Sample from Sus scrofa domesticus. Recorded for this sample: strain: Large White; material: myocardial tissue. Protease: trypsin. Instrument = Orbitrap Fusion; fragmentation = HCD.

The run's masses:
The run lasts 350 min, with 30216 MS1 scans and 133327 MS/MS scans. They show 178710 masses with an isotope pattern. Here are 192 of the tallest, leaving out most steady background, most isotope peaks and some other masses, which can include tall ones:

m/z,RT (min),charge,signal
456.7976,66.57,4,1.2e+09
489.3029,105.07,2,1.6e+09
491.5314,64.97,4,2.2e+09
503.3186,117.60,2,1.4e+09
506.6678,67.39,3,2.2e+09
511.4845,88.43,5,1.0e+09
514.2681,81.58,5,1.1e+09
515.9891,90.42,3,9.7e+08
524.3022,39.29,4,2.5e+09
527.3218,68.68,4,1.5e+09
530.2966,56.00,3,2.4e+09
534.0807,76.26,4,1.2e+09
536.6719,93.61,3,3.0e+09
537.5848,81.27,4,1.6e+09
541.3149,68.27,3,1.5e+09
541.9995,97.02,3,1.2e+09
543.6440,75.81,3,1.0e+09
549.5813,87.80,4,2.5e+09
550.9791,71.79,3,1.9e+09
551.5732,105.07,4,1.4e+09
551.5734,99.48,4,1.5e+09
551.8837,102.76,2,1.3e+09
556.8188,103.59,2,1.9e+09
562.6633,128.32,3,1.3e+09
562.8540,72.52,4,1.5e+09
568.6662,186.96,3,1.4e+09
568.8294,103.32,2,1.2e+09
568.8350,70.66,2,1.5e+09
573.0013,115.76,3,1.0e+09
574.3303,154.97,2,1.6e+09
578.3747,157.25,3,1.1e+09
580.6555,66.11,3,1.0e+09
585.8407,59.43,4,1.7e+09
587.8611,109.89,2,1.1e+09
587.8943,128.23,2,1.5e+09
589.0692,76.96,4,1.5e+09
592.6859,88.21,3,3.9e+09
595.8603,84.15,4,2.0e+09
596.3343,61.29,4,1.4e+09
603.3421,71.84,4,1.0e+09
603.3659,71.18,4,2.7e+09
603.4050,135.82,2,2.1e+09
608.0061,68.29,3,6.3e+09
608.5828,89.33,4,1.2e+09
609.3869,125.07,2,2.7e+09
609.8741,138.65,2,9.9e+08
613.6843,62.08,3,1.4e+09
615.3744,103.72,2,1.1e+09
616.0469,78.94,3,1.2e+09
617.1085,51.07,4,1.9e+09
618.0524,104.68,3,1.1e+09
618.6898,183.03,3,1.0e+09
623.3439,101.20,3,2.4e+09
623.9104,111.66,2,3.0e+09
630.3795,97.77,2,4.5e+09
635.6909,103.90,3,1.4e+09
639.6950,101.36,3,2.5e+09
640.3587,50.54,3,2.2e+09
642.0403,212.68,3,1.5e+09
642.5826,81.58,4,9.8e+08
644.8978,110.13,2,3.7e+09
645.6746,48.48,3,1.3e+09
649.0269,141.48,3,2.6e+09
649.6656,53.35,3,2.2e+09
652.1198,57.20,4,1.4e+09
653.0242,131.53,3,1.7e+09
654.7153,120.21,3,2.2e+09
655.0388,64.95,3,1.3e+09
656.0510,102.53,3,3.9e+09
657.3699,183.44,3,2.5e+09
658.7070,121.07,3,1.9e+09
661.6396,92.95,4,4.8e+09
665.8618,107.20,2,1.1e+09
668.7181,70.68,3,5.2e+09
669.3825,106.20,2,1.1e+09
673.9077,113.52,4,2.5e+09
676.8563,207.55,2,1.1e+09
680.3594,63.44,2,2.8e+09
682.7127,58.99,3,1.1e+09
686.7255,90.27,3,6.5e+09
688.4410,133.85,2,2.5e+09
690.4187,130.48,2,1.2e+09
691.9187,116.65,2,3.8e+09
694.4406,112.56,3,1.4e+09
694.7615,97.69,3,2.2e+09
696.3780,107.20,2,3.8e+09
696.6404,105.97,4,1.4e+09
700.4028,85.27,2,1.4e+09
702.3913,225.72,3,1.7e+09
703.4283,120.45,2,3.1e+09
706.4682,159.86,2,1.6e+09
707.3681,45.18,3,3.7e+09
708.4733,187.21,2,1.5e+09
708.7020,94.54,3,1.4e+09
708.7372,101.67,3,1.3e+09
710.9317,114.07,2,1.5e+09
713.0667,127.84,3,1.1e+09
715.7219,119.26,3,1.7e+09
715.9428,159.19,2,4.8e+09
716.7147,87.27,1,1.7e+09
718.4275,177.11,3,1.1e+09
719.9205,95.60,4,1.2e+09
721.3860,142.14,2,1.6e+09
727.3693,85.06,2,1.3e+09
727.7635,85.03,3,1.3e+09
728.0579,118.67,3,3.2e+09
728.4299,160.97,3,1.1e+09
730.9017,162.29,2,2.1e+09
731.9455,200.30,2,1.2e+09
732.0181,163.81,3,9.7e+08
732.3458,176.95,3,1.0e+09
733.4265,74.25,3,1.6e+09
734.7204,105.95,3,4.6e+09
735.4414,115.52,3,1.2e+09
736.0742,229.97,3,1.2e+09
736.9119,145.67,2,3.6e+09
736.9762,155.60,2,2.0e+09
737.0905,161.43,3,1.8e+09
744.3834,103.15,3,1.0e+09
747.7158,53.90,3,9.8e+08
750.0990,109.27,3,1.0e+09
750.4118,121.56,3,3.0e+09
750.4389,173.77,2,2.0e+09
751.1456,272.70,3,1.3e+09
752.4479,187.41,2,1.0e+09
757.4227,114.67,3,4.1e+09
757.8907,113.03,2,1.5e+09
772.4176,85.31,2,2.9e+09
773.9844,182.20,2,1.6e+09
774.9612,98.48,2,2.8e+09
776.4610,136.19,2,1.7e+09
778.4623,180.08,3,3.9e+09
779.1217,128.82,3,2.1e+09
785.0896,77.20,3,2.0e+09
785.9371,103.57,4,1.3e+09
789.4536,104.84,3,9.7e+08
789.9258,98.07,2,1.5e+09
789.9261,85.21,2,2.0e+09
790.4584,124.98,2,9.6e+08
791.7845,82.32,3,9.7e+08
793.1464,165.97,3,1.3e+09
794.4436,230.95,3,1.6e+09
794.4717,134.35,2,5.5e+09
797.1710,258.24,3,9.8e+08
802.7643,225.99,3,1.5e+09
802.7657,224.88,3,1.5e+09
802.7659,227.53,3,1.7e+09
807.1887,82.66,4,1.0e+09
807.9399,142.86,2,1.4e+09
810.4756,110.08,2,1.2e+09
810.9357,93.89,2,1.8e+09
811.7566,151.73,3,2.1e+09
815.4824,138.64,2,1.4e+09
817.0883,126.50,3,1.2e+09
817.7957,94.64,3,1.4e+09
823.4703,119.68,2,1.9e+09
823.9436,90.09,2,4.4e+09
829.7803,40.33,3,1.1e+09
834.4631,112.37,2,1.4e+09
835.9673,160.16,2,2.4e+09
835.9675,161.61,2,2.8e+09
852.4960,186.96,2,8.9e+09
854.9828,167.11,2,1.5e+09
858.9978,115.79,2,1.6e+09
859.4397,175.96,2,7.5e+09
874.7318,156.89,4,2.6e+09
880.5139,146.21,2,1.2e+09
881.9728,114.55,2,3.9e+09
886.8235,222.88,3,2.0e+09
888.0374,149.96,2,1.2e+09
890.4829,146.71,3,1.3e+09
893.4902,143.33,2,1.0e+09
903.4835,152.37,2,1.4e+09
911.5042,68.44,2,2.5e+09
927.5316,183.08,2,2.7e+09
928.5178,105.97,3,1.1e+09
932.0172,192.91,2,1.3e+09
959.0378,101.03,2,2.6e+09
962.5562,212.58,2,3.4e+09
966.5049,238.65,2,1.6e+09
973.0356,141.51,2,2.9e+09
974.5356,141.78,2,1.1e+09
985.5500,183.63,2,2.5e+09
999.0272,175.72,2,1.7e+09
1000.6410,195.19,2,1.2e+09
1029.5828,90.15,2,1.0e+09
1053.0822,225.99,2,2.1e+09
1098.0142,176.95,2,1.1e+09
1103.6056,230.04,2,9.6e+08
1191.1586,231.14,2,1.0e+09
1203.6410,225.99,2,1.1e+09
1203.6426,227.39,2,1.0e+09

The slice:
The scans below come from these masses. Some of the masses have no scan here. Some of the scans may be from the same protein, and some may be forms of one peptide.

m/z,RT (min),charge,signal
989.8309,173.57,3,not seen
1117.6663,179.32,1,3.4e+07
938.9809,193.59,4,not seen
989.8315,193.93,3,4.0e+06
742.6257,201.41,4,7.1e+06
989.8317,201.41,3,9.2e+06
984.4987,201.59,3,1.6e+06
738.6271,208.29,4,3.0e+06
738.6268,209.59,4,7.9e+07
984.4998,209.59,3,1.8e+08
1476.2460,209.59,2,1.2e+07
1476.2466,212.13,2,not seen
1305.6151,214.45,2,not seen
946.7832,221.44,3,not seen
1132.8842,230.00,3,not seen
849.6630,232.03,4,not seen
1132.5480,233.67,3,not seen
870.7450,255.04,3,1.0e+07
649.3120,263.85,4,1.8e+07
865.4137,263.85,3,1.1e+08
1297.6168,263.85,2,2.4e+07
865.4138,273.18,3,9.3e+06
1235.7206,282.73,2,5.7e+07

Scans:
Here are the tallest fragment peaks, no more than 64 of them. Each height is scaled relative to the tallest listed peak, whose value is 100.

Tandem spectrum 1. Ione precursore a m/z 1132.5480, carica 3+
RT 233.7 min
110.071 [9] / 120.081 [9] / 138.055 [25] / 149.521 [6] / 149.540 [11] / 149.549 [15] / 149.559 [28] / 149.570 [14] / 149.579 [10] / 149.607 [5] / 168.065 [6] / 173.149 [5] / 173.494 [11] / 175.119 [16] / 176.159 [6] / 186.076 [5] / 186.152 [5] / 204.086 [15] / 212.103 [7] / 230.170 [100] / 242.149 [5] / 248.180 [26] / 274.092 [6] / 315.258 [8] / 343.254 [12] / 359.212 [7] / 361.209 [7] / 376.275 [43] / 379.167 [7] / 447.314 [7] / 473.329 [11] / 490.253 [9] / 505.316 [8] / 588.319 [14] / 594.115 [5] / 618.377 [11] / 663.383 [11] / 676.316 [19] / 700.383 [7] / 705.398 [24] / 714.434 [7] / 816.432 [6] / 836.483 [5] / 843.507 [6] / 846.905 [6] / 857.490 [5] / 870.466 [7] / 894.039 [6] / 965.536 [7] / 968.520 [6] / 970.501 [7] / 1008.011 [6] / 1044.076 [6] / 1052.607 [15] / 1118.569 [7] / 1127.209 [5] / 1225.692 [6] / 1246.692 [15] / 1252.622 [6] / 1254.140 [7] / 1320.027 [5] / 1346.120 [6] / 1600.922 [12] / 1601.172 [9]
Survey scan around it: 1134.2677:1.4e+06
Ions assigned: y1 +K[+229.1629] = 376.28, y2 +E = 505.32, y4 +AE = 705.40, y12²⁺ = 846.91, b1 +[+229.1629]-M = 361.21, b2 +E = 490.25, b4 +AD = 676.32, b21²⁺ = 1346.12, whole tag = 230.17
Rank 1: [+229.1629]-MEADLSQLQTEVEEAVQEC[+57.0215]RN[+0.9840]AEEK[+229.1629] - 75%; alternatively [+229.1629]-MEADLSQ[+0.9840]LQTEVEEAVQEC[+57.0215]RNAEEK[+229.1629] - 5%
The peaks do not settle the modification site.
Source protein: Myosin-7 (MYH7, P79293)

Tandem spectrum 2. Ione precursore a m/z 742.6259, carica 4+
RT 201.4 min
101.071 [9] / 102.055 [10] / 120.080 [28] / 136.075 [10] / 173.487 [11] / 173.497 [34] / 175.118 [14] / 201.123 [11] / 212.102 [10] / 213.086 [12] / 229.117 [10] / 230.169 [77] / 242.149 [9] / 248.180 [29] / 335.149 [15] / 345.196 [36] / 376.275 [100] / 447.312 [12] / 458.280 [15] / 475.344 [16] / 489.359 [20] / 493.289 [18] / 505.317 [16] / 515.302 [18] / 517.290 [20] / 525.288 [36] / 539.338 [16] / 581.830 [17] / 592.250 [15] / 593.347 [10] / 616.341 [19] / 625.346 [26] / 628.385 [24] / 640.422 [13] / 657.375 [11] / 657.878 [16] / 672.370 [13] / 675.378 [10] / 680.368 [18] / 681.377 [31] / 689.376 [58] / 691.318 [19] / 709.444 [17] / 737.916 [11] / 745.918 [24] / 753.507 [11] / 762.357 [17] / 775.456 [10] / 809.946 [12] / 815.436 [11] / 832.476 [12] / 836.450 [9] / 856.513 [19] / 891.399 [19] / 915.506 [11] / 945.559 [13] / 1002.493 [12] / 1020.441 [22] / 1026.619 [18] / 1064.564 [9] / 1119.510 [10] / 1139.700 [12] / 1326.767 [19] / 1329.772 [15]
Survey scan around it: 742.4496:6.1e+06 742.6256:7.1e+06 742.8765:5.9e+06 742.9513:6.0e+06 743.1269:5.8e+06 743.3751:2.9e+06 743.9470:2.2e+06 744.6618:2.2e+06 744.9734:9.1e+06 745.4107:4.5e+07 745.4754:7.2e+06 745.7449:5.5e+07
Ions assigned: y1 +R = 175.12, y2 +C[+57.0215] = 335.15, y4 +QE = 592.25, y5 +V = 691.32, y6 +A = 762.36, y7 +E = 891.40, y8 +E = 1020.44, y9 +V = 1119.51, b5²⁺ = 525.29, b6²⁺ +L = 581.83, b7²⁺ +S = 625.35, b8²⁺ +Q = 689.38, b9²⁺ +L = 745.92, b10²⁺ +Q = 809.95, b7-H2O²⁺ = 616.34, b8-H2O²⁺ = 680.37, immonium Q = 101.07, immonium E = 102.06, whole tag = 230.17
Rank 1: [+229.1629]-K[+229.1629]M[+15.9949]EADLSQLQTEVEEAVQEC[+57.0215]R - 99%
Source protein: Myosin-7 (MYH7, P79293)

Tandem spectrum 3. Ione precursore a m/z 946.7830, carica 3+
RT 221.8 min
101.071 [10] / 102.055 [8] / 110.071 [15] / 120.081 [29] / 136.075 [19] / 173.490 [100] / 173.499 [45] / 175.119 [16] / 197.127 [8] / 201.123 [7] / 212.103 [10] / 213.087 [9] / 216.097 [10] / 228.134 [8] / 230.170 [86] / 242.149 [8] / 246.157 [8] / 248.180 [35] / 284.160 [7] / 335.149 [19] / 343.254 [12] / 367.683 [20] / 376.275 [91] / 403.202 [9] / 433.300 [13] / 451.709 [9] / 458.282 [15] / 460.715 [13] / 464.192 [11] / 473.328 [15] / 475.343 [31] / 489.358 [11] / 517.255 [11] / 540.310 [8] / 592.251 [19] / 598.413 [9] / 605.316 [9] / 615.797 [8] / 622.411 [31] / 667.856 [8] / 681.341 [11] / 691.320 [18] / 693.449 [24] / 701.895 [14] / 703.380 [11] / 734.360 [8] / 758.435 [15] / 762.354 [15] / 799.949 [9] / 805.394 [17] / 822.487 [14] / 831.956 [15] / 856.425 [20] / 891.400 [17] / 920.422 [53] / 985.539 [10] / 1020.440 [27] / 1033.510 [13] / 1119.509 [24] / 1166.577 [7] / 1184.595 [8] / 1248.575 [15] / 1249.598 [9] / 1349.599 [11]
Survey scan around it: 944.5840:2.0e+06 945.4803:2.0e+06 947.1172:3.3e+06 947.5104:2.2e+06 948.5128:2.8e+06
Compared with scan 2, this peptide measures about 129.15 Da lighter. Recurring here: scan 2's y1, y2, y4, y5, y6, y7, y8 and y9. Shifted by that mass, divided by the ion's charge: that scan's b5²⁺ to 460.72, b6²⁺ to 517.26, b9²⁺ to 681.34.
Ions assigned: y1 +R = 175.12, y2 +C[+57.0215] = 335.15, y3 +E = 464.19, y4 +Q = 592.25, y5 +V = 691.32, y6 +A = 762.35, y7 +E = 891.40, y8 +E = 1020.44, y9 +V = 1119.51, y11 +TE = 1349.60, b1 +[+229.1629]-K[+100.0160] = 458.28, b2 +M[+15.9949] = 605.32, b3 +E = 734.36, b3²⁺ = 367.68, b4 +A = 805.39, b4²⁺ = 403.20, b5 +D = 920.42, b5²⁺ = 460.72, b6 +L = 1033.51, b6²⁺ = 517.26, b9²⁺ +SQL = 681.34, b5-CH4SO = 856.43, b5-H2O²⁺ = 451.71, b8-CH4SO = 1184.60, b8-H2O²⁺ = 615.80, immonium Q = 101.07, immonium E = 102.06, whole tag = 230.17
Rank 1: [+229.1629]-K[+100.0160]M[+15.9949]EADLSQLQTEVEEAVQEC[+57.0215]R - 90%
Source protein: Myosin-7 (MYH7, P79293)

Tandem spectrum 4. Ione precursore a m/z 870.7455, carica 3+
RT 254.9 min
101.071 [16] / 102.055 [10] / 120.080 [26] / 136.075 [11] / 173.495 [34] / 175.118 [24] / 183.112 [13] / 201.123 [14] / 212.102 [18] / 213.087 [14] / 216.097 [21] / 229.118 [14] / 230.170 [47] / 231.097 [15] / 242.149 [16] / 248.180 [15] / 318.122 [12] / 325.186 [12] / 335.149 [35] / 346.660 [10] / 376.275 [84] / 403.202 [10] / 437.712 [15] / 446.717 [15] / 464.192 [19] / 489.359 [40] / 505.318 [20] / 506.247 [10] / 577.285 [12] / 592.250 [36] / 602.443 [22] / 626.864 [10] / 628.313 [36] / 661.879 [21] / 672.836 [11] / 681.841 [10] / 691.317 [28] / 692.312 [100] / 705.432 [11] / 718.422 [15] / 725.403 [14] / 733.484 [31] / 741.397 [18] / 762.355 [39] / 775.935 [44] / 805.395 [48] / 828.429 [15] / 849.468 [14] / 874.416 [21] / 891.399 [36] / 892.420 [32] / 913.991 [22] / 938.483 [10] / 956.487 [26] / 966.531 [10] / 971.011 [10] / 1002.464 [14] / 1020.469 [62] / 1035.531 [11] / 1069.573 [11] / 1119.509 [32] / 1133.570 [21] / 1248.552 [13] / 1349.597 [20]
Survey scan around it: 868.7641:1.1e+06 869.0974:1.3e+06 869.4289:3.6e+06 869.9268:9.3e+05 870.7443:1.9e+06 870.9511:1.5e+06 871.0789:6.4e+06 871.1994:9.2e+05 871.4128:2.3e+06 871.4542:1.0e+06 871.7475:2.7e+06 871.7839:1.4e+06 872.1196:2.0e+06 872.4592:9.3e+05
Compared with scan 2, the neutral mass is about 357.26 Da lighter. Shared peaks include that scan's y1, y2, y4, y5, y6, y7 and y9.
Ions assigned: y1 +R = 175.12, y2 +C[+57.0215] = 335.15, y3 +E = 464.19, y4 +Q = 592.25, y5 +V = 691.32, y6 +A = 762.36, y7 +E = 891.40, y9 +VE = 1119.51, y10 +E = 1248.55, y11 +T = 1349.60, b2 +[+229.1629]-M[+15.9949]E = 506.25, b3 +A = 577.29, b4 +D = 692.31, b5 +L = 805.40, b6 +S = 892.42, b8 +QL = 1133.57, y2-NH3 = 318.12, b4-CH4SO = 628.31, b5-CH4SO = 741.40, b6-CH4SO = 828.43, b6-H2O = 874.42, b7-CH4SO = 956.49, b8-CH4SO = 1069.57, internal-LS-H2O = 183.11, internal-LS = 201.12, internal-TE-H2O = 213.09, internal-SQ = 216.10, internal-DL = 229.12, internal-TE = 231.10, internal-QL = 242.15, immonium Q = 101.07, immonium E = 102.06, whole tag = 230.17
Rank 1: [+229.1629]-M[+15.9949]EADLSQLQTEVEEAVQEC[+57.0215]R - 99%
Source protein: Myosin-7 (MYH7, P79293)

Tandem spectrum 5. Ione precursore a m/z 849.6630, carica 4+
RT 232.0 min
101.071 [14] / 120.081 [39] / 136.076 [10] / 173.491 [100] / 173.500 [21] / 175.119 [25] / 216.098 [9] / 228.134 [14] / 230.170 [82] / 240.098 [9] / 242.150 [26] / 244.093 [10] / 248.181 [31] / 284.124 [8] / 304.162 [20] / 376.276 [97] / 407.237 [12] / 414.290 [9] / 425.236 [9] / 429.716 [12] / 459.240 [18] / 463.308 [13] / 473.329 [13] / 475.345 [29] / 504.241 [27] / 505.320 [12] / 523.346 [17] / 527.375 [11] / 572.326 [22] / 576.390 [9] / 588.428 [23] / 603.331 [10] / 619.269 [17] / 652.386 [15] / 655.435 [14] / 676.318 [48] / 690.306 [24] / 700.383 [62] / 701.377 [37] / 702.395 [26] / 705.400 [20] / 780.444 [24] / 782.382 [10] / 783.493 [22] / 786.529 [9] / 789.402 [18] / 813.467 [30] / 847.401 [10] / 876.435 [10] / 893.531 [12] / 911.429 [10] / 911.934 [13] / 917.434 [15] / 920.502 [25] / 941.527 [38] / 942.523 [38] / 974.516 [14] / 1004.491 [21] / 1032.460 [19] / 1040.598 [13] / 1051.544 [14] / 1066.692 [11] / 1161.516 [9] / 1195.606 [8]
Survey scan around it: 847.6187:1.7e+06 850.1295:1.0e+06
Ions assigned: y1 +K[+229.1629] = 376.28, y2 +E = 505.32, y4 +AE = 705.40, y11²⁺ = 782.38, y13²⁺ +EE = 911.43, b4 = 676.32, b5 +L = 789.40, b6 +S = 876.44, b7 +Q = 1004.49, immonium Q = 101.07, whole tag = 230.17, y13²⁺ 13C = 911.93
Rank 1: [+229.1629]-MEADLSQLQTEVEEAVQEC[+57.0215]RN[+0.9840]AEEK[+229.1629] - 80%; alternatively [+229.1629]-MEADLSQLQTEVEEAVQ[+0.9840]EC[+57.0215]RNAEEK[+229.1629] - 5%
The peaks do not settle the modification site.
Source protein: Myosin-7 (MYH7, P79293)

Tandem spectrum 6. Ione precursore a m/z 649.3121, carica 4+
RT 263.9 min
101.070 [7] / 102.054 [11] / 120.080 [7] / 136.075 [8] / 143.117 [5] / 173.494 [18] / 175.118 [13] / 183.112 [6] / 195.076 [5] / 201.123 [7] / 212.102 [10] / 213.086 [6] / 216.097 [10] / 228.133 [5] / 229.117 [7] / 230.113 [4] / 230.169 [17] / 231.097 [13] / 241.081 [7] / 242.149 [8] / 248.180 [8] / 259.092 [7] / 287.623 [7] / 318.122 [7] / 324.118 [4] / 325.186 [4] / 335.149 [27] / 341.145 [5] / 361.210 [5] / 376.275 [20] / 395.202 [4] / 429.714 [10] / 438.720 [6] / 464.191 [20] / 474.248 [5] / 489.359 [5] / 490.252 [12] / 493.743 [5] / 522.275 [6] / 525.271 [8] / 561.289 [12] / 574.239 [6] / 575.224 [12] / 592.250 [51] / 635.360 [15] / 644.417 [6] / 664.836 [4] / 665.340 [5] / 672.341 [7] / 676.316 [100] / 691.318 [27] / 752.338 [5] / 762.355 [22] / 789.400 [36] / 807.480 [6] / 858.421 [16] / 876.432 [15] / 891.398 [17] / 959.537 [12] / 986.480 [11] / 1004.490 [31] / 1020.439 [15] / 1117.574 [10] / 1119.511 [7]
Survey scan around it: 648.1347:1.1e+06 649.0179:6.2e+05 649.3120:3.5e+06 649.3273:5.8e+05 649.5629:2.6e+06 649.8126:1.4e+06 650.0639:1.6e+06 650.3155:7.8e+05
Relative to scan 4, the neutral mass is about 16.00 Da lighter. Shared peaks include scan 4's y1, y2, y3, y4, y5, y6, y7 and y9. Shifted by that mass: scan 4's b2 to 490.25, b3 to 561.29, b4 to 676.32, b5 to 789.40, b6 to 876.43.
Ions assigned: y1 +R = 175.12, y2 +C[+57.0215] = 335.15, y3 +E = 464.19, y4 +Q = 592.25, y5 +V = 691.32, y6 +A = 762.36, y7 +E = 891.40, y8 +E = 1020.44, y9 +V = 1119.51, b1 +[+229.1629]-M = 361.21, b2 +E = 490.25, b3 +A = 561.29, b4 +D = 676.32, b5 +L = 789.40, b6 +S = 876.43, b7 +Q = 1004.49, b8 +L = 1117.57, y2-NH3 = 318.12, y4-H2O = 574.24, y4-NH3 = 575.22, y4-H2O²⁺ = 287.62, b6-H2O = 858.42, b7-H2O = 986.48, internal-LS-H2O = 183.11, internal-LS = 201.12, internal-QT-H2O = 212.10, internal-TE-H2O = 213.09, internal-SQ = 216.10, internal-VQ = 228.13, internal-DL = 229.12, internal-QT = 230.11, internal-TE = 231.10, internal-EE-H2O = 241.08, internal-QL = 242.15, internal-EE = 259.09, immonium Q = 101.07, immonium E = 102.05, whole tag = 230.17
Rank 1: [+229.1629]-MEADLSQLQTEVEEAVQEC[+57.0215]R - 99%
Source protein: Myosin-7 (MYH7, P79293)

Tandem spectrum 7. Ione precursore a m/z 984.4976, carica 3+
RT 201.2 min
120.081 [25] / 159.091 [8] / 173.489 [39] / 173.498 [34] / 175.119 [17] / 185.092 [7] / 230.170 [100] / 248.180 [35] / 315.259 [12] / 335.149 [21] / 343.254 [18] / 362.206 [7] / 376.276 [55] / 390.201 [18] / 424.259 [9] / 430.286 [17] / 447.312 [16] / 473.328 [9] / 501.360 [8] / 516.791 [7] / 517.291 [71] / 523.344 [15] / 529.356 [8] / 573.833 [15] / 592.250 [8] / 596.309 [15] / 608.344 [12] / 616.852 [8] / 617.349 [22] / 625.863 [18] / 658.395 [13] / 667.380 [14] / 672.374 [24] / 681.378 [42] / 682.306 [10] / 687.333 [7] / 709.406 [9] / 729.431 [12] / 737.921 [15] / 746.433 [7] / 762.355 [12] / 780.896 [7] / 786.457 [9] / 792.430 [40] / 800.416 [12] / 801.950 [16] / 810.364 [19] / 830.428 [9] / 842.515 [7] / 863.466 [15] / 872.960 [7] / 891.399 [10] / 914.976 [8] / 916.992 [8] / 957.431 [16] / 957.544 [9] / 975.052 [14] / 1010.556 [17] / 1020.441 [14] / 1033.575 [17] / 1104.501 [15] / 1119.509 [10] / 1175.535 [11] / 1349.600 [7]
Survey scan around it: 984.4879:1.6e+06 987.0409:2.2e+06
Relative to scan 2, the neutral mass is about 16.00 Da lighter. Recurring here: scan 2's y1, y2, y4, y6, y7, y8 and y9. Moved by the same mass, divided by the ion's charge: scan 2's b5²⁺ to 517.29, b6²⁺ to 573.83, b7²⁺ to 617.35, b8²⁺ to 681.38, b9²⁺ to 737.92.
Ions assigned: y1 +R = 175.12, y2 +C[+57.0215] = 335.15, y4 +QE = 592.25, y6 +AV = 762.36, y7 +E = 891.40, y8 +E = 1020.44, y9 +V = 1119.51, y11 +TE = 1349.60, b3²⁺ +[+229.1629]-K[+229.1629]ME = 424.26, b5 +AD = 1033.58, b5²⁺ = 517.29, b6²⁺ +L = 573.83, b7²⁺ +S = 617.35, b8²⁺ +Q = 681.38, b9²⁺ +L = 737.92, b10²⁺ +Q = 801.95, b12²⁺ +TE = 916.99, b7-H2O²⁺ = 608.34, b8-H2O²⁺ = 672.37, whole tag = 230.17
Rank 1: [+229.1629]-K[+229.1629]MEADLSQLQTEVEEAVQEC[+57.0215]R - 99%
Source protein: Myosin-7 (MYH7, P79293)
Looks chimeric with: [+229.1629]-LSVEALNSLTGEFK[+229.1629]/2 at m/z 983.57, with y1 = 376.28, b2 = 430.29, y2 = 523.34, b3 = 529.36, b4 = 658.40, y4 = 709.41, b5 = 729.43, b6 = 842.52

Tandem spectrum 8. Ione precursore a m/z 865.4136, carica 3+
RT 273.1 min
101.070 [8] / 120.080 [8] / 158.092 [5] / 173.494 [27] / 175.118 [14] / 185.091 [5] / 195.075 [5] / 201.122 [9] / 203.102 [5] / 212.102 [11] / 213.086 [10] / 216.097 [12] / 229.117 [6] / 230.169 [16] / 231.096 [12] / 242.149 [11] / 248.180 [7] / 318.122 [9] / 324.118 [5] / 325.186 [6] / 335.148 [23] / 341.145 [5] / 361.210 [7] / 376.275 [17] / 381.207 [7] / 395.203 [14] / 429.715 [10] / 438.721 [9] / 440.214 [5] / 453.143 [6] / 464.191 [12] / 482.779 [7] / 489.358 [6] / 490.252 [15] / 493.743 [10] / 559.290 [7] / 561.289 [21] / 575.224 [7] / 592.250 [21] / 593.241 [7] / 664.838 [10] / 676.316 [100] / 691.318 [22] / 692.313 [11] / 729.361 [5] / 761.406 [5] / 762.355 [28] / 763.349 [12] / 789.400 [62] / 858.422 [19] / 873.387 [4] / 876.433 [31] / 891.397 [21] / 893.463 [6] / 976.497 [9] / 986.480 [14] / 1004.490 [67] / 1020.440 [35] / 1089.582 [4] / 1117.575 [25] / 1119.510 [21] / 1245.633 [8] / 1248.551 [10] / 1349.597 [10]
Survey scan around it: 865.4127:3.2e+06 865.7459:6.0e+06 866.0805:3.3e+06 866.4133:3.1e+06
The same neutral mass as scan 6, at another charge, but 9 min later. Shared peaks include scan 6's y2, y3, y4, y5, y6, y7, y8 and y9.
Ions assigned: y1 +R = 175.12, y2 +C[+57.0215] = 335.15, y3 +E = 464.19, y4 +Q = 592.25, y5 +V = 691.32, y6 +A = 762.36, y7 +E = 891.40, y8 +E = 1020.44, y9 +V = 1119.51, y10 +E = 1248.55, y11 +T = 1349.60, b1 +[+229.1629]-M = 361.21, b2 +E = 490.25, b3 +A = 561.29, b4 +D = 676.32, b5 +L = 789.40, b6 +S = 876.43, b7 +Q = 1004.49, b8 +L = 1117.58, b9 +Q = 1245.63, y1-NH3 = 158.09, y2-NH3 = 318.12, y4-NH3 = 575.22, y7-H2O = 873.39, b6-H2O = 858.42, b7-H2O = 986.48, a5 = 761.41, a7 = 976.50, a8 = 1089.58, internal-LS = 201.12, internal-TE-CO = 203.10, internal-TE-H2O = 213.09, internal-SQ = 216.10, internal-DL = 229.12, internal-TE = 231.10, internal-QL = 242.15, immonium Q = 101.07, whole tag = 230.17
Rank 1: [+229.1629]-MEADLSQLQTEVEEAVQEC[+57.0215]R - 99%
Source protein: Myosin-7 (MYH7, P79293)

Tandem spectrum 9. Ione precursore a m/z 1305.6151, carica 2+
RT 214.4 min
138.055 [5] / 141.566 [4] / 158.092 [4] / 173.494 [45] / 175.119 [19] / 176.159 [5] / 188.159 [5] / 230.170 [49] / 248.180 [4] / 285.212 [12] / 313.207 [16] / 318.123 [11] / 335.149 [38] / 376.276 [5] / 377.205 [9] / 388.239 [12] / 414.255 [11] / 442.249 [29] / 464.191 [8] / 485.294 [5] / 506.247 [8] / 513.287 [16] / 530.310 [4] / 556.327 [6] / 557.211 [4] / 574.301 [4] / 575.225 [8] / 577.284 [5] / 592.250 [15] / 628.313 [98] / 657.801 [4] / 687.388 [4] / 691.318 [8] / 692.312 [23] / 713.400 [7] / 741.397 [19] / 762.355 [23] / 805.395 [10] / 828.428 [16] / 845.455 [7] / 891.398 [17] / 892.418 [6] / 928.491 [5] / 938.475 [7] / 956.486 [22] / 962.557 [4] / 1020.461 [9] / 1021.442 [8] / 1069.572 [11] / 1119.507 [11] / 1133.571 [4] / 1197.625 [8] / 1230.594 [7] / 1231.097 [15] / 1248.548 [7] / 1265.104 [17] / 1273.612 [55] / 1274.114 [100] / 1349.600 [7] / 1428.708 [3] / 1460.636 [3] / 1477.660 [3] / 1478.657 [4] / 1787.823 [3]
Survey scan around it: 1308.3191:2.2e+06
The same neutral mass as scan 4, in a different charge state, but 40 min earlier. The peaks in common include scan 4's y3, y4, y5, y6, y7, y9, y10 and y11.
Ions assigned: y1 +R = 175.12, y2 +C[+57.0215] = 335.15, y3 +E = 464.19, y4 +Q = 592.25, y5 +V = 691.32, y6 +A = 762.36, y7 +E = 891.40, y9 +VE = 1119.51, y10 +E = 1248.55, y11 +T = 1349.60, y12 +Q = 1477.66, b1 +[+229.1629]-M[+15.9949] = 377.21, b2 +E = 506.25, b3 +A = 577.28, b4 +D = 692.31, b5 +L = 805.40, b8 +SQL = 1133.57, y1-NH3 = 158.09, y2-NH3 = 318.12, y4-NH3 = 575.23, y12-NH3 = 1460.64, y15-H2O = 1787.82, b2-CH4SO = 442.25, b3-CH4SO = 513.29, b4-CH4SO = 628.31, b5-CH4SO = 741.40, b6-CH4SO = 828.43, b7-CH4SO = 956.49, b8-CH4SO = 1069.57, b9-CH4SO = 1197.63, prec-CH4SO²⁺ = 1273.61, whole tag = 230.17, prec-CH4SO²⁺ 13C = 1274.11, y12 13C = 1478.66
Rank 1: [+229.1629]-M[+15.9949]EADLSQLQTEVEEAVQEC[+57.0215]R - 99%
Source protein: Myosin-7 (MYH7, P79293)

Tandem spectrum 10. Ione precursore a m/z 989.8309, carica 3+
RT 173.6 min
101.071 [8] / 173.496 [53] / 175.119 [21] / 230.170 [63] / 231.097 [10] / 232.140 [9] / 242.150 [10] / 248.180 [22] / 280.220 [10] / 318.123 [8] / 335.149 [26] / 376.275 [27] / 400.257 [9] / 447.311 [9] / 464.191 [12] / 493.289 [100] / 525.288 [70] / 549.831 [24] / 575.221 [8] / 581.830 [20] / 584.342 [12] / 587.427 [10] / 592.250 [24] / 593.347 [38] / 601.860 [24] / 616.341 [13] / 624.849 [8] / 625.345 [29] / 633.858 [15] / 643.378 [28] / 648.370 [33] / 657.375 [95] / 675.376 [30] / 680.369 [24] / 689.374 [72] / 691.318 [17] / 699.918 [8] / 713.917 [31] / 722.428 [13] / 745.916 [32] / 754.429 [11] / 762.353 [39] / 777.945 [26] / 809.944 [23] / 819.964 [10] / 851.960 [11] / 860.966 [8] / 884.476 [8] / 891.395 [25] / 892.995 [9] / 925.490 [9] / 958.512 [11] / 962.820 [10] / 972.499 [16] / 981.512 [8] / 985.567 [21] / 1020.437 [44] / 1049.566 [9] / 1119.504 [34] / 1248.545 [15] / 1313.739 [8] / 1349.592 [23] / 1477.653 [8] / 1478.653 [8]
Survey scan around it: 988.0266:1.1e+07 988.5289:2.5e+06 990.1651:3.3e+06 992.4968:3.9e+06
The same neutral mass as scan 2, at another charge, but 28 min earlier. Shared peaks include that scan's y1, y2, y4, y5, y6, y7, y8 and y9.
Ions assigned: y1 +R = 175.12, y2 +C[+57.0215] = 335.15, y3 +E = 464.19, y4 +Q = 592.25, y5 +V = 691.32, y6 +A = 762.35, y7 +E = 891.40, y8 +E = 1020.44, y9 +V = 1119.50, y10 +E = 1248.55, y11 +T = 1349.59, y12 +Q = 1477.65, b1 +[+229.1629]-K[+229.1629] = 587.43, b5 = 1049.57, b5²⁺ = 525.29, b6²⁺ +L = 581.83, b7²⁺ +S = 625.35, b8²⁺ +Q = 689.37, b9²⁺ +L = 745.92, b10²⁺ +Q = 809.94, y2-NH3 = 318.12, y4-NH3 = 575.22, b5-CH4SO = 985.57, b7-H2O²⁺ = 616.34, b8-CH4SO = 1313.74, b8-H2O²⁺ = 680.37, b11-NH3²⁺ = 851.96, internal-TE = 231.10, internal-QL = 242.15, immonium Q = 101.07, whole tag = 230.17, y12 13C = 1478.65
Rank 1: [+229.1629]-K[+229.1629]M[+15.9949]EADLSQLQTEVEEAVQEC[+57.0215]R - 99%
Source protein: Myosin-7 (MYH7, P79293)

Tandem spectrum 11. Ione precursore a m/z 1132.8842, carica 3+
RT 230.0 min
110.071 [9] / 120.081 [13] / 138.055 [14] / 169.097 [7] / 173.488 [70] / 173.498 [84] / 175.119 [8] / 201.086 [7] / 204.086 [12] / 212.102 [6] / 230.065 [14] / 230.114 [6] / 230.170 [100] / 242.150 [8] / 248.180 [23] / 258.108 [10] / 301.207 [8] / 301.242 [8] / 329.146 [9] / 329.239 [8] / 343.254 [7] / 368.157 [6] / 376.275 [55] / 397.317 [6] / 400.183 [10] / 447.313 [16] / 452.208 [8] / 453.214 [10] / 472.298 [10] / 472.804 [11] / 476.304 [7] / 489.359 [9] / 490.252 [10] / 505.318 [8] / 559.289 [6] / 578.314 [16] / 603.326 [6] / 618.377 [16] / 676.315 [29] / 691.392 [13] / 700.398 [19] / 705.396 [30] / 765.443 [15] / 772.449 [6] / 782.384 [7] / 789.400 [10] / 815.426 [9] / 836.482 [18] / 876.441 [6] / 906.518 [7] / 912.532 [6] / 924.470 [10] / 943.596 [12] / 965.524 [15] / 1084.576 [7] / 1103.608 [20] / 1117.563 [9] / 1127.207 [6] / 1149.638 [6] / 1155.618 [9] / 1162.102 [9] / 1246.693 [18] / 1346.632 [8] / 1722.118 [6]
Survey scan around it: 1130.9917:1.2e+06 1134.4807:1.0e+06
Ions assigned: y1 +K[+229.1629] = 376.28, y2 +E = 505.32, y4 +AE = 705.40, y11²⁺ = 782.38, b2 +[+229.1629]-ME = 490.25, b4 +AD = 676.32, b5 +L = 789.40, whole tag = 230.17
Rank 1: [+229.1629]-MEADLSQLQTEVEEAVQEC[+57.0215]RN[+0.9840]AEEK[+229.1629] as its M+1 isotope - 80%; alternatively [+229.1629]-MEADLSQLQTEVEEAVQ[+0.9840]EC[+57.0215]RNAEEK[+229.1629] as its M+1 isotope - 5%
Source protein: Myosin-7 (MYH7, P79293)

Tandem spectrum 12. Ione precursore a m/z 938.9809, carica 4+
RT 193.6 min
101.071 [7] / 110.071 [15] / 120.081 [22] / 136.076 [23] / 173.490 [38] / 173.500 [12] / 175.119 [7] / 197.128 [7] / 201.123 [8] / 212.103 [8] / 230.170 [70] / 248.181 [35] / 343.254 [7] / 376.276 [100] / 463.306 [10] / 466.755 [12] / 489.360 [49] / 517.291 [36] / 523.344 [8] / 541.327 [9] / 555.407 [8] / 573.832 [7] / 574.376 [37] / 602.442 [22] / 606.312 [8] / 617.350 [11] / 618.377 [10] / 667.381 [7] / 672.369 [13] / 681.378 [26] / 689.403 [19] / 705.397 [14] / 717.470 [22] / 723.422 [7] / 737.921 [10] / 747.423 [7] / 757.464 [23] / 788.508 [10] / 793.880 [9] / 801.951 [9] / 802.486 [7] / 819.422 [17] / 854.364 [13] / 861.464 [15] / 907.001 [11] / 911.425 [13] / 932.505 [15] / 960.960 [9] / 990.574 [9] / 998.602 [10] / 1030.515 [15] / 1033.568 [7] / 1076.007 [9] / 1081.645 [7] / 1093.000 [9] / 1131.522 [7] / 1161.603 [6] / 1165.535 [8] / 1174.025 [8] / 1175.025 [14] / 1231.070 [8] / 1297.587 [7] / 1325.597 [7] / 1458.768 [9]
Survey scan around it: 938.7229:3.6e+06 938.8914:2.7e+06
Against scan 7, the neutral mass is about 801.42 Da heavier. The peaks in common include that scan's b5, b5²⁺, b6²⁺, b7²⁺, b8²⁺, b9²⁺ and b10²⁺.
Ions assigned: y1 +K[+229.1629] = 376.28, y4 +AEE = 705.40, y13²⁺ = 911.43, y14²⁺ +V = 960.96, y16²⁺ +TE = 1076.01, b5 = 1033.57, b5²⁺ = 517.29, b6²⁺ +L = 573.83, b7²⁺ +S = 617.35, b8²⁺ +Q = 681.38, b9²⁺ +L = 737.92, b10²⁺ +Q = 801.95, y17-NH3²⁺ = 1131.52, b8-H2O²⁺ = 672.37, immonium Q = 101.07, whole tag = 230.17
Rank 1: [+229.1629]-K[+229.1629]MEADLSQLQTEVEEAVQEC[+57.0215]RN[+0.9840]AEEK[+229.1629] - 80%; alternatively [+229.1629]-K[+229.1629]MEADLSQLQTEVEEAVQ[+0.9840]EC[+57.0215]RNAEEK[+229.1629] - 5%
The peaks do not settle the modification site.
Source protein: Myosin-7 (MYH7, P79293)

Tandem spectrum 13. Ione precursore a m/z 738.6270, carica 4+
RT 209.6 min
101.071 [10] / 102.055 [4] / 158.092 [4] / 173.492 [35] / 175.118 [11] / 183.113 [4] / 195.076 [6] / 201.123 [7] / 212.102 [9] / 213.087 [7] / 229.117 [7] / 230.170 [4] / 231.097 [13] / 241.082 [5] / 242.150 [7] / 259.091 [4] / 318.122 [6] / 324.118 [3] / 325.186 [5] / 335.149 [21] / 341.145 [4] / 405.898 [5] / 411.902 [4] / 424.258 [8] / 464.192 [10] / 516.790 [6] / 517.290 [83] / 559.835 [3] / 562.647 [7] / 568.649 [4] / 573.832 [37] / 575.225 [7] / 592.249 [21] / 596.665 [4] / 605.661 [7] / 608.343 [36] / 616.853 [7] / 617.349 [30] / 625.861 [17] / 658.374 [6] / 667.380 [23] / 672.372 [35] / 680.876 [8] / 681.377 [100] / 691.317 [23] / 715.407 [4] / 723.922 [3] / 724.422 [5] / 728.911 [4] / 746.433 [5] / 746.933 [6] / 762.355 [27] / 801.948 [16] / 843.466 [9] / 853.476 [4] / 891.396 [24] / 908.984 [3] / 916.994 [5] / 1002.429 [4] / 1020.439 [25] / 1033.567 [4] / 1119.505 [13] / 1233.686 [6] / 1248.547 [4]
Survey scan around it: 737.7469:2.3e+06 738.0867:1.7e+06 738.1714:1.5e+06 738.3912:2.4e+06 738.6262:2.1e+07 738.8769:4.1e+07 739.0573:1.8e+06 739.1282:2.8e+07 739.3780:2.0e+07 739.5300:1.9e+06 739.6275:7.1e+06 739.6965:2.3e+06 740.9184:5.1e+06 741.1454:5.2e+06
The same neutral mass as scan 7, at another charge, but 8 min later. Shared peaks include that scan's b12²⁺, y1, y2, y4, y6, y7, y8 and y9.
Ions assigned: y1 +R = 175.12, y2 +C[+57.0215] = 335.15, y3 +E = 464.19, y4 +Q = 592.25, y5 +V = 691.32, y6 +A = 762.36, y7 +E = 891.40, y8 +E = 1020.44, y9 +V = 1119.51, y10 +E = 1248.55, b3²⁺ +[+229.1629]-K[+229.1629]ME = 424.26, b5 +AD = 1033.57, b5²⁺ = 517.29, b6²⁺ +L = 573.83, b7 +S = 1233.69, b7²⁺ = 617.35, b8²⁺ +Q = 681.38, b10²⁺ +LQ = 801.95, b12²⁺ +TE = 916.99, y1-NH3 = 158.09, y2-NH3 = 318.12, y4-NH3 = 575.23, y8-H2O = 1002.43, b7-H2O²⁺ = 608.34, b8-H2O²⁺ = 672.37, b9-H2O²⁺ = 728.91, b11-H2O²⁺ = 843.47, internal-LS-H2O = 183.11, internal-LS = 201.12, internal-TE-H2O = 213.09, internal-DL = 229.12, internal-TE = 231.10, internal-EE-H2O = 241.08, internal-QL = 242.15, internal-EE = 259.09, immonium Q = 101.07, immonium E = 102.06, whole tag = 230.17
Rank 1: [+229.1629]-K[+229.1629]MEADLSQLQTEVEEAVQEC[+57.0215]R - 99%
Source protein: Myosin-7 (MYH7, P79293)

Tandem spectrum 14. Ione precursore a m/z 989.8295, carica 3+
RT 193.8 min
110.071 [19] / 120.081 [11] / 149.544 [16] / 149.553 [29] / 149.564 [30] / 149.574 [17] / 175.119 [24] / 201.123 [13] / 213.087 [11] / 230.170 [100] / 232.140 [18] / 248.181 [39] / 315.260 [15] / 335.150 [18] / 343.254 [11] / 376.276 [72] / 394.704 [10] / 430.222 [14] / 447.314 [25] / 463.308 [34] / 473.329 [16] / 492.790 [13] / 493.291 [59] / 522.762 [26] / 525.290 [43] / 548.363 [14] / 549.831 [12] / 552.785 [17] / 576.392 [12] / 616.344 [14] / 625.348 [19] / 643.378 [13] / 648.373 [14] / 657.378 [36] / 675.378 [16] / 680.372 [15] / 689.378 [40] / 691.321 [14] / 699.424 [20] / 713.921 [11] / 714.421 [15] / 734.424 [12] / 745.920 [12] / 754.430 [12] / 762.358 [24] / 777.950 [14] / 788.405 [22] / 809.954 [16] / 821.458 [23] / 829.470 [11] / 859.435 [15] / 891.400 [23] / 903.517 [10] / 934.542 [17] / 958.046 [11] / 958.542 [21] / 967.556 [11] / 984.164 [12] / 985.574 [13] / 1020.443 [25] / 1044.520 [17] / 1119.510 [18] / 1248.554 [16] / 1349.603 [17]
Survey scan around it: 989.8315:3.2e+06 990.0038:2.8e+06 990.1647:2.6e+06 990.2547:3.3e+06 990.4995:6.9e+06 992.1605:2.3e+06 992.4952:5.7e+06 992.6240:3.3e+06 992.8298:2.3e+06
The same precursor as scan 10, but 20 min later. Recurring here: scan 10's y2, y5, y6, y7, y8, y9, y10 and y11.
Ions assigned: y1 +R = 175.12, y2 +C[+57.0215] = 335.15, y5 +VQE = 691.32, y6 +A = 762.36, y7 +E = 891.40, y8 +E = 1020.44, y9 +V = 1119.51, y10 +E = 1248.55, y11 +T = 1349.60, b4 = 934.54, b5²⁺ +D = 525.29, b7²⁺ +LS = 625.35, b8²⁺ +Q = 689.38, b9²⁺ +L = 745.92, b10²⁺ +Q = 809.95, b5-CH4SO = 985.57, b7-H2O²⁺ = 616.34, b8-H2O²⁺ = 680.37, prec-NH3³⁺ = 984.16, whole tag = 230.17
Rank 1: [+229.1629]-K[+229.1629]M[+15.9949]EADLSQLQTEVEEAVQEC[+57.0215]R - 99%
Source protein: Myosin-7 (MYH7, P79293)

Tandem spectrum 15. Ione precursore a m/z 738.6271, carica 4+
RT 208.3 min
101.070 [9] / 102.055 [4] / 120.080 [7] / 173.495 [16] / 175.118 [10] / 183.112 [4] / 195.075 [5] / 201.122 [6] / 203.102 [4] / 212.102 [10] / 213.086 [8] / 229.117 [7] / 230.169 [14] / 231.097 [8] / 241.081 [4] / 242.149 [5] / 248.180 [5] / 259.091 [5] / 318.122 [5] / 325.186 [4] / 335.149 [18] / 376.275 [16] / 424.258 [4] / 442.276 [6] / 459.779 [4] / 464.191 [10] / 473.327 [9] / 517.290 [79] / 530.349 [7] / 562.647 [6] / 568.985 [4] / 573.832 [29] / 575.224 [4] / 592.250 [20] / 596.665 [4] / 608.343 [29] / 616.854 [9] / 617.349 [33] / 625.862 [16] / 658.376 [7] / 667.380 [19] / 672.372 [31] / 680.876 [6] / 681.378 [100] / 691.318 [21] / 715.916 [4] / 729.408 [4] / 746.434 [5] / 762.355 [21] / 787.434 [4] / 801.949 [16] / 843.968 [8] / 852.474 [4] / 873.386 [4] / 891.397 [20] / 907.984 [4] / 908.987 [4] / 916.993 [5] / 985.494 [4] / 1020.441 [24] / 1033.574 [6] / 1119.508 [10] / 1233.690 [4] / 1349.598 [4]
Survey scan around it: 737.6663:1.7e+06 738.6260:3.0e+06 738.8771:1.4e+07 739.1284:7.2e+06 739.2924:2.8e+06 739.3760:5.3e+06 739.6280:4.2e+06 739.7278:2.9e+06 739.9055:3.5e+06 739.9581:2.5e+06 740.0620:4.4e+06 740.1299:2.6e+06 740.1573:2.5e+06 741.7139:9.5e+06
The same precursor as scan 13. Shared peaks include scan 13's y2, y3, y4, y5, y6, y7, y8 and y9.
Ions assigned: y1 +R = 175.12, y2 +C[+57.0215] = 335.15, y3 +E = 464.19, y4 +Q = 592.25, y5 +V = 691.32, y6 +A = 762.36, y7 +E = 891.40, y8 +E = 1020.44, y9 +V = 1119.51, y11 +TE = 1349.60, b3²⁺ +[+229.1629]-K[+229.1629]ME = 424.26, b4²⁺ +A = 459.78, b5 +D = 1033.57, b5²⁺ = 517.29, b6²⁺ +L = 573.83, b7 +S = 1233.69, b7²⁺ = 617.35, b8²⁺ +Q = 681.38, b10²⁺ +LQ = 801.95, b11²⁺ +T = 852.47, b12²⁺ +E = 916.99, y2-NH3 = 318.12, y4-NH3 = 575.22, y7-H2O = 873.39, b7-H2O²⁺ = 608.34, b8-H2O²⁺ = 672.37, b9-NH3²⁺ = 729.41, b12-H2O²⁺ = 907.98, internal-LS-H2O = 183.11, internal-LS = 201.12, internal-TE-CO = 203.10, internal-TE-H2O = 213.09, internal-DL = 229.12, internal-TE = 231.10, internal-EE-H2O = 241.08, internal-QL = 242.15, internal-EE = 259.09, immonium Q = 101.07, immonium E = 102.06, whole tag = 230.17
Rank 1: [+229.1629]-K[+229.1629]MEADLSQLQTEVEEAVQEC[+57.0215]R - 99%
Source protein: Myosin-7 (MYH7, P79293)

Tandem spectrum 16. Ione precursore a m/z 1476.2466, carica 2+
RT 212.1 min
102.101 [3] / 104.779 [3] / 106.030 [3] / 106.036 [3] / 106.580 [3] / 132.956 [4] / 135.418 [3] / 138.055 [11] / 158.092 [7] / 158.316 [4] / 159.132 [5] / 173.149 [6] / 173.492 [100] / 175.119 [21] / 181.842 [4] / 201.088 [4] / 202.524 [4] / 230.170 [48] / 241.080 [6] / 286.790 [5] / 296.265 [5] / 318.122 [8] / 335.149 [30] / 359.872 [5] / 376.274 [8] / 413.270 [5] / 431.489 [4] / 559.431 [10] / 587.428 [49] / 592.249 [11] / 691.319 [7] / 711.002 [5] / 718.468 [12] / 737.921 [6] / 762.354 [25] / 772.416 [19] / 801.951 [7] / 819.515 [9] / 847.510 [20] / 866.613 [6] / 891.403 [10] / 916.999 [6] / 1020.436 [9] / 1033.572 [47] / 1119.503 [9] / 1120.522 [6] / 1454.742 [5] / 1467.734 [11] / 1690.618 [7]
The same neutral mass as scan 13, in a different charge state, but 2 min later. Shared peaks include scan 13's y1, y2, y4, y5, y6, y7, y8 and y9.
Ions assigned: y1 +R = 175.12, y2 +C[+57.0215] = 335.15, y4 +QE = 592.25, y5 +V = 691.32, y6 +A = 762.35, y7 +E = 891.40, y8 +E = 1020.44, y9 +V = 1119.50, b1 +[+229.1629]-K[+229.1629] = 587.43, b2 +M = 718.47, b3 +E = 847.51, b5 +AD = 1033.57, b10²⁺ = 801.95, b12²⁺ +TE = 917.00, y1-NH3 = 158.09, y2-NH3 = 318.12, a1 = 559.43, a3 = 819.52, prec-NH3²⁺ = 1467.73, internal-EA = 201.09, whole tag = 230.17
Rank 1: [+229.1629]-K[+229.1629]MEADLSQLQTEVEEAVQEC[+57.0215]R - 99%
Source protein: Myosin-7 (MYH7, P79293)

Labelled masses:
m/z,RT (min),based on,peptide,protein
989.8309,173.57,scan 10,[+229.1629]-K[+229.1629]M[+15.9949]EADLSQLQTEVEEAVQEC[+57.0215]R,MYH7
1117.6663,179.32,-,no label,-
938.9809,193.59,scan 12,[+229.1629]-K[+229.1629]MEADLSQLQTEVEEAVQEC[+57.0215]RN[+0.9840]AEEK[+229.1629] (site uncertain),MYH7
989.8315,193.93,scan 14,[+229.1629]-K[+229.1629]M[+15.9949]EADLSQLQTEVEEAVQEC[+57.0215]R,MYH7
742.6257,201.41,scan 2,[+229.1629]-K[+229.1629]M[+15.9949]EADLSQLQTEVEEAVQEC[+57.0215]R,MYH7
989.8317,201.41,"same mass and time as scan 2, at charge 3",[+229.1629]-K[+229.1629]M[+15.9949]EADLSQLQTEVEEAVQEC[+57.0215]R,MYH7
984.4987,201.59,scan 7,[+229.1629]-K[+229.1629]MEADLSQLQTEVEEAVQEC[+57.0215]R,MYH7
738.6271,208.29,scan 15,[+229.1629]-K[+229.1629]MEADLSQLQTEVEEAVQEC[+57.0215]R,MYH7
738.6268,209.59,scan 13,[+229.1629]-K[+229.1629]MEADLSQLQTEVEEAVQEC[+57.0215]R,MYH7
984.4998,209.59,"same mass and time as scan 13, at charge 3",[+229.1629]-K[+229.1629]MEADLSQLQTEVEEAVQEC[+57.0215]R,MYH7
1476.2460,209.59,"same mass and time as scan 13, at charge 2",[+229.1629]-K[+229.1629]MEADLSQLQTEVEEAVQEC[+57.0215]R,MYH7
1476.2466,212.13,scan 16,[+229.1629]-K[+229.1629]MEADLSQLQTEVEEAVQEC[+57.0215]R,MYH7
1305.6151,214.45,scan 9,[+229.1629]-M[+15.9949]EADLSQLQTEVEEAVQEC[+57.0215]R,MYH7
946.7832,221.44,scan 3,[+229.1629]-K[+100.0160]M[+15.9949]EADLSQLQTEVEEAVQEC[+57.0215]R,MYH7
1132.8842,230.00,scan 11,[+229.1629]-MEADLSQLQTEVEEAVQEC[+57.0215]RN[+0.9840]AEEK[+229.1629] as its M+1 isotope (uncertain),MYH7
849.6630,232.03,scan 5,[+229.1629]-MEADLSQLQTEVEEAVQEC[+57.0215]RN[+0.9840]AEEK[+229.1629] (site uncertain),MYH7
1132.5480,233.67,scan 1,[+229.1629]-MEADLSQLQTEVEEAVQEC[+57.0215]RN[+0.9840]AEEK[+229.1629] (site uncertain),MYH7
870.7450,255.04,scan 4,[+229.1629]-M[+15.9949]EADLSQLQTEVEEAVQEC[+57.0215]R,MYH7
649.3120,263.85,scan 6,[+229.1629]-MEADLSQLQTEVEEAVQEC[+57.0215]R,MYH7
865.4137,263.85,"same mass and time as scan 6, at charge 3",[+229.1629]-MEADLSQLQTEVEEAVQEC[+57.0215]R,MYH7
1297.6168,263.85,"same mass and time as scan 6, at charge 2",[+229.1629]-MEADLSQLQTEVEEAVQEC[+57.0215]R,MYH7
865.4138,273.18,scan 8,[+229.1629]-MEADLSQLQTEVEEAVQEC[+57.0215]R,MYH7
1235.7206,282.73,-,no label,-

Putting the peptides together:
- Scans 1, 2, 3, 4, 5, 6, 7, 8, 9, 10, 11, 12, 13, 14, 15 and 16: 4 peptides of Myosin-7 (MYH7, P79293). These scans cover residues 1729-1754 of its 1935 residues.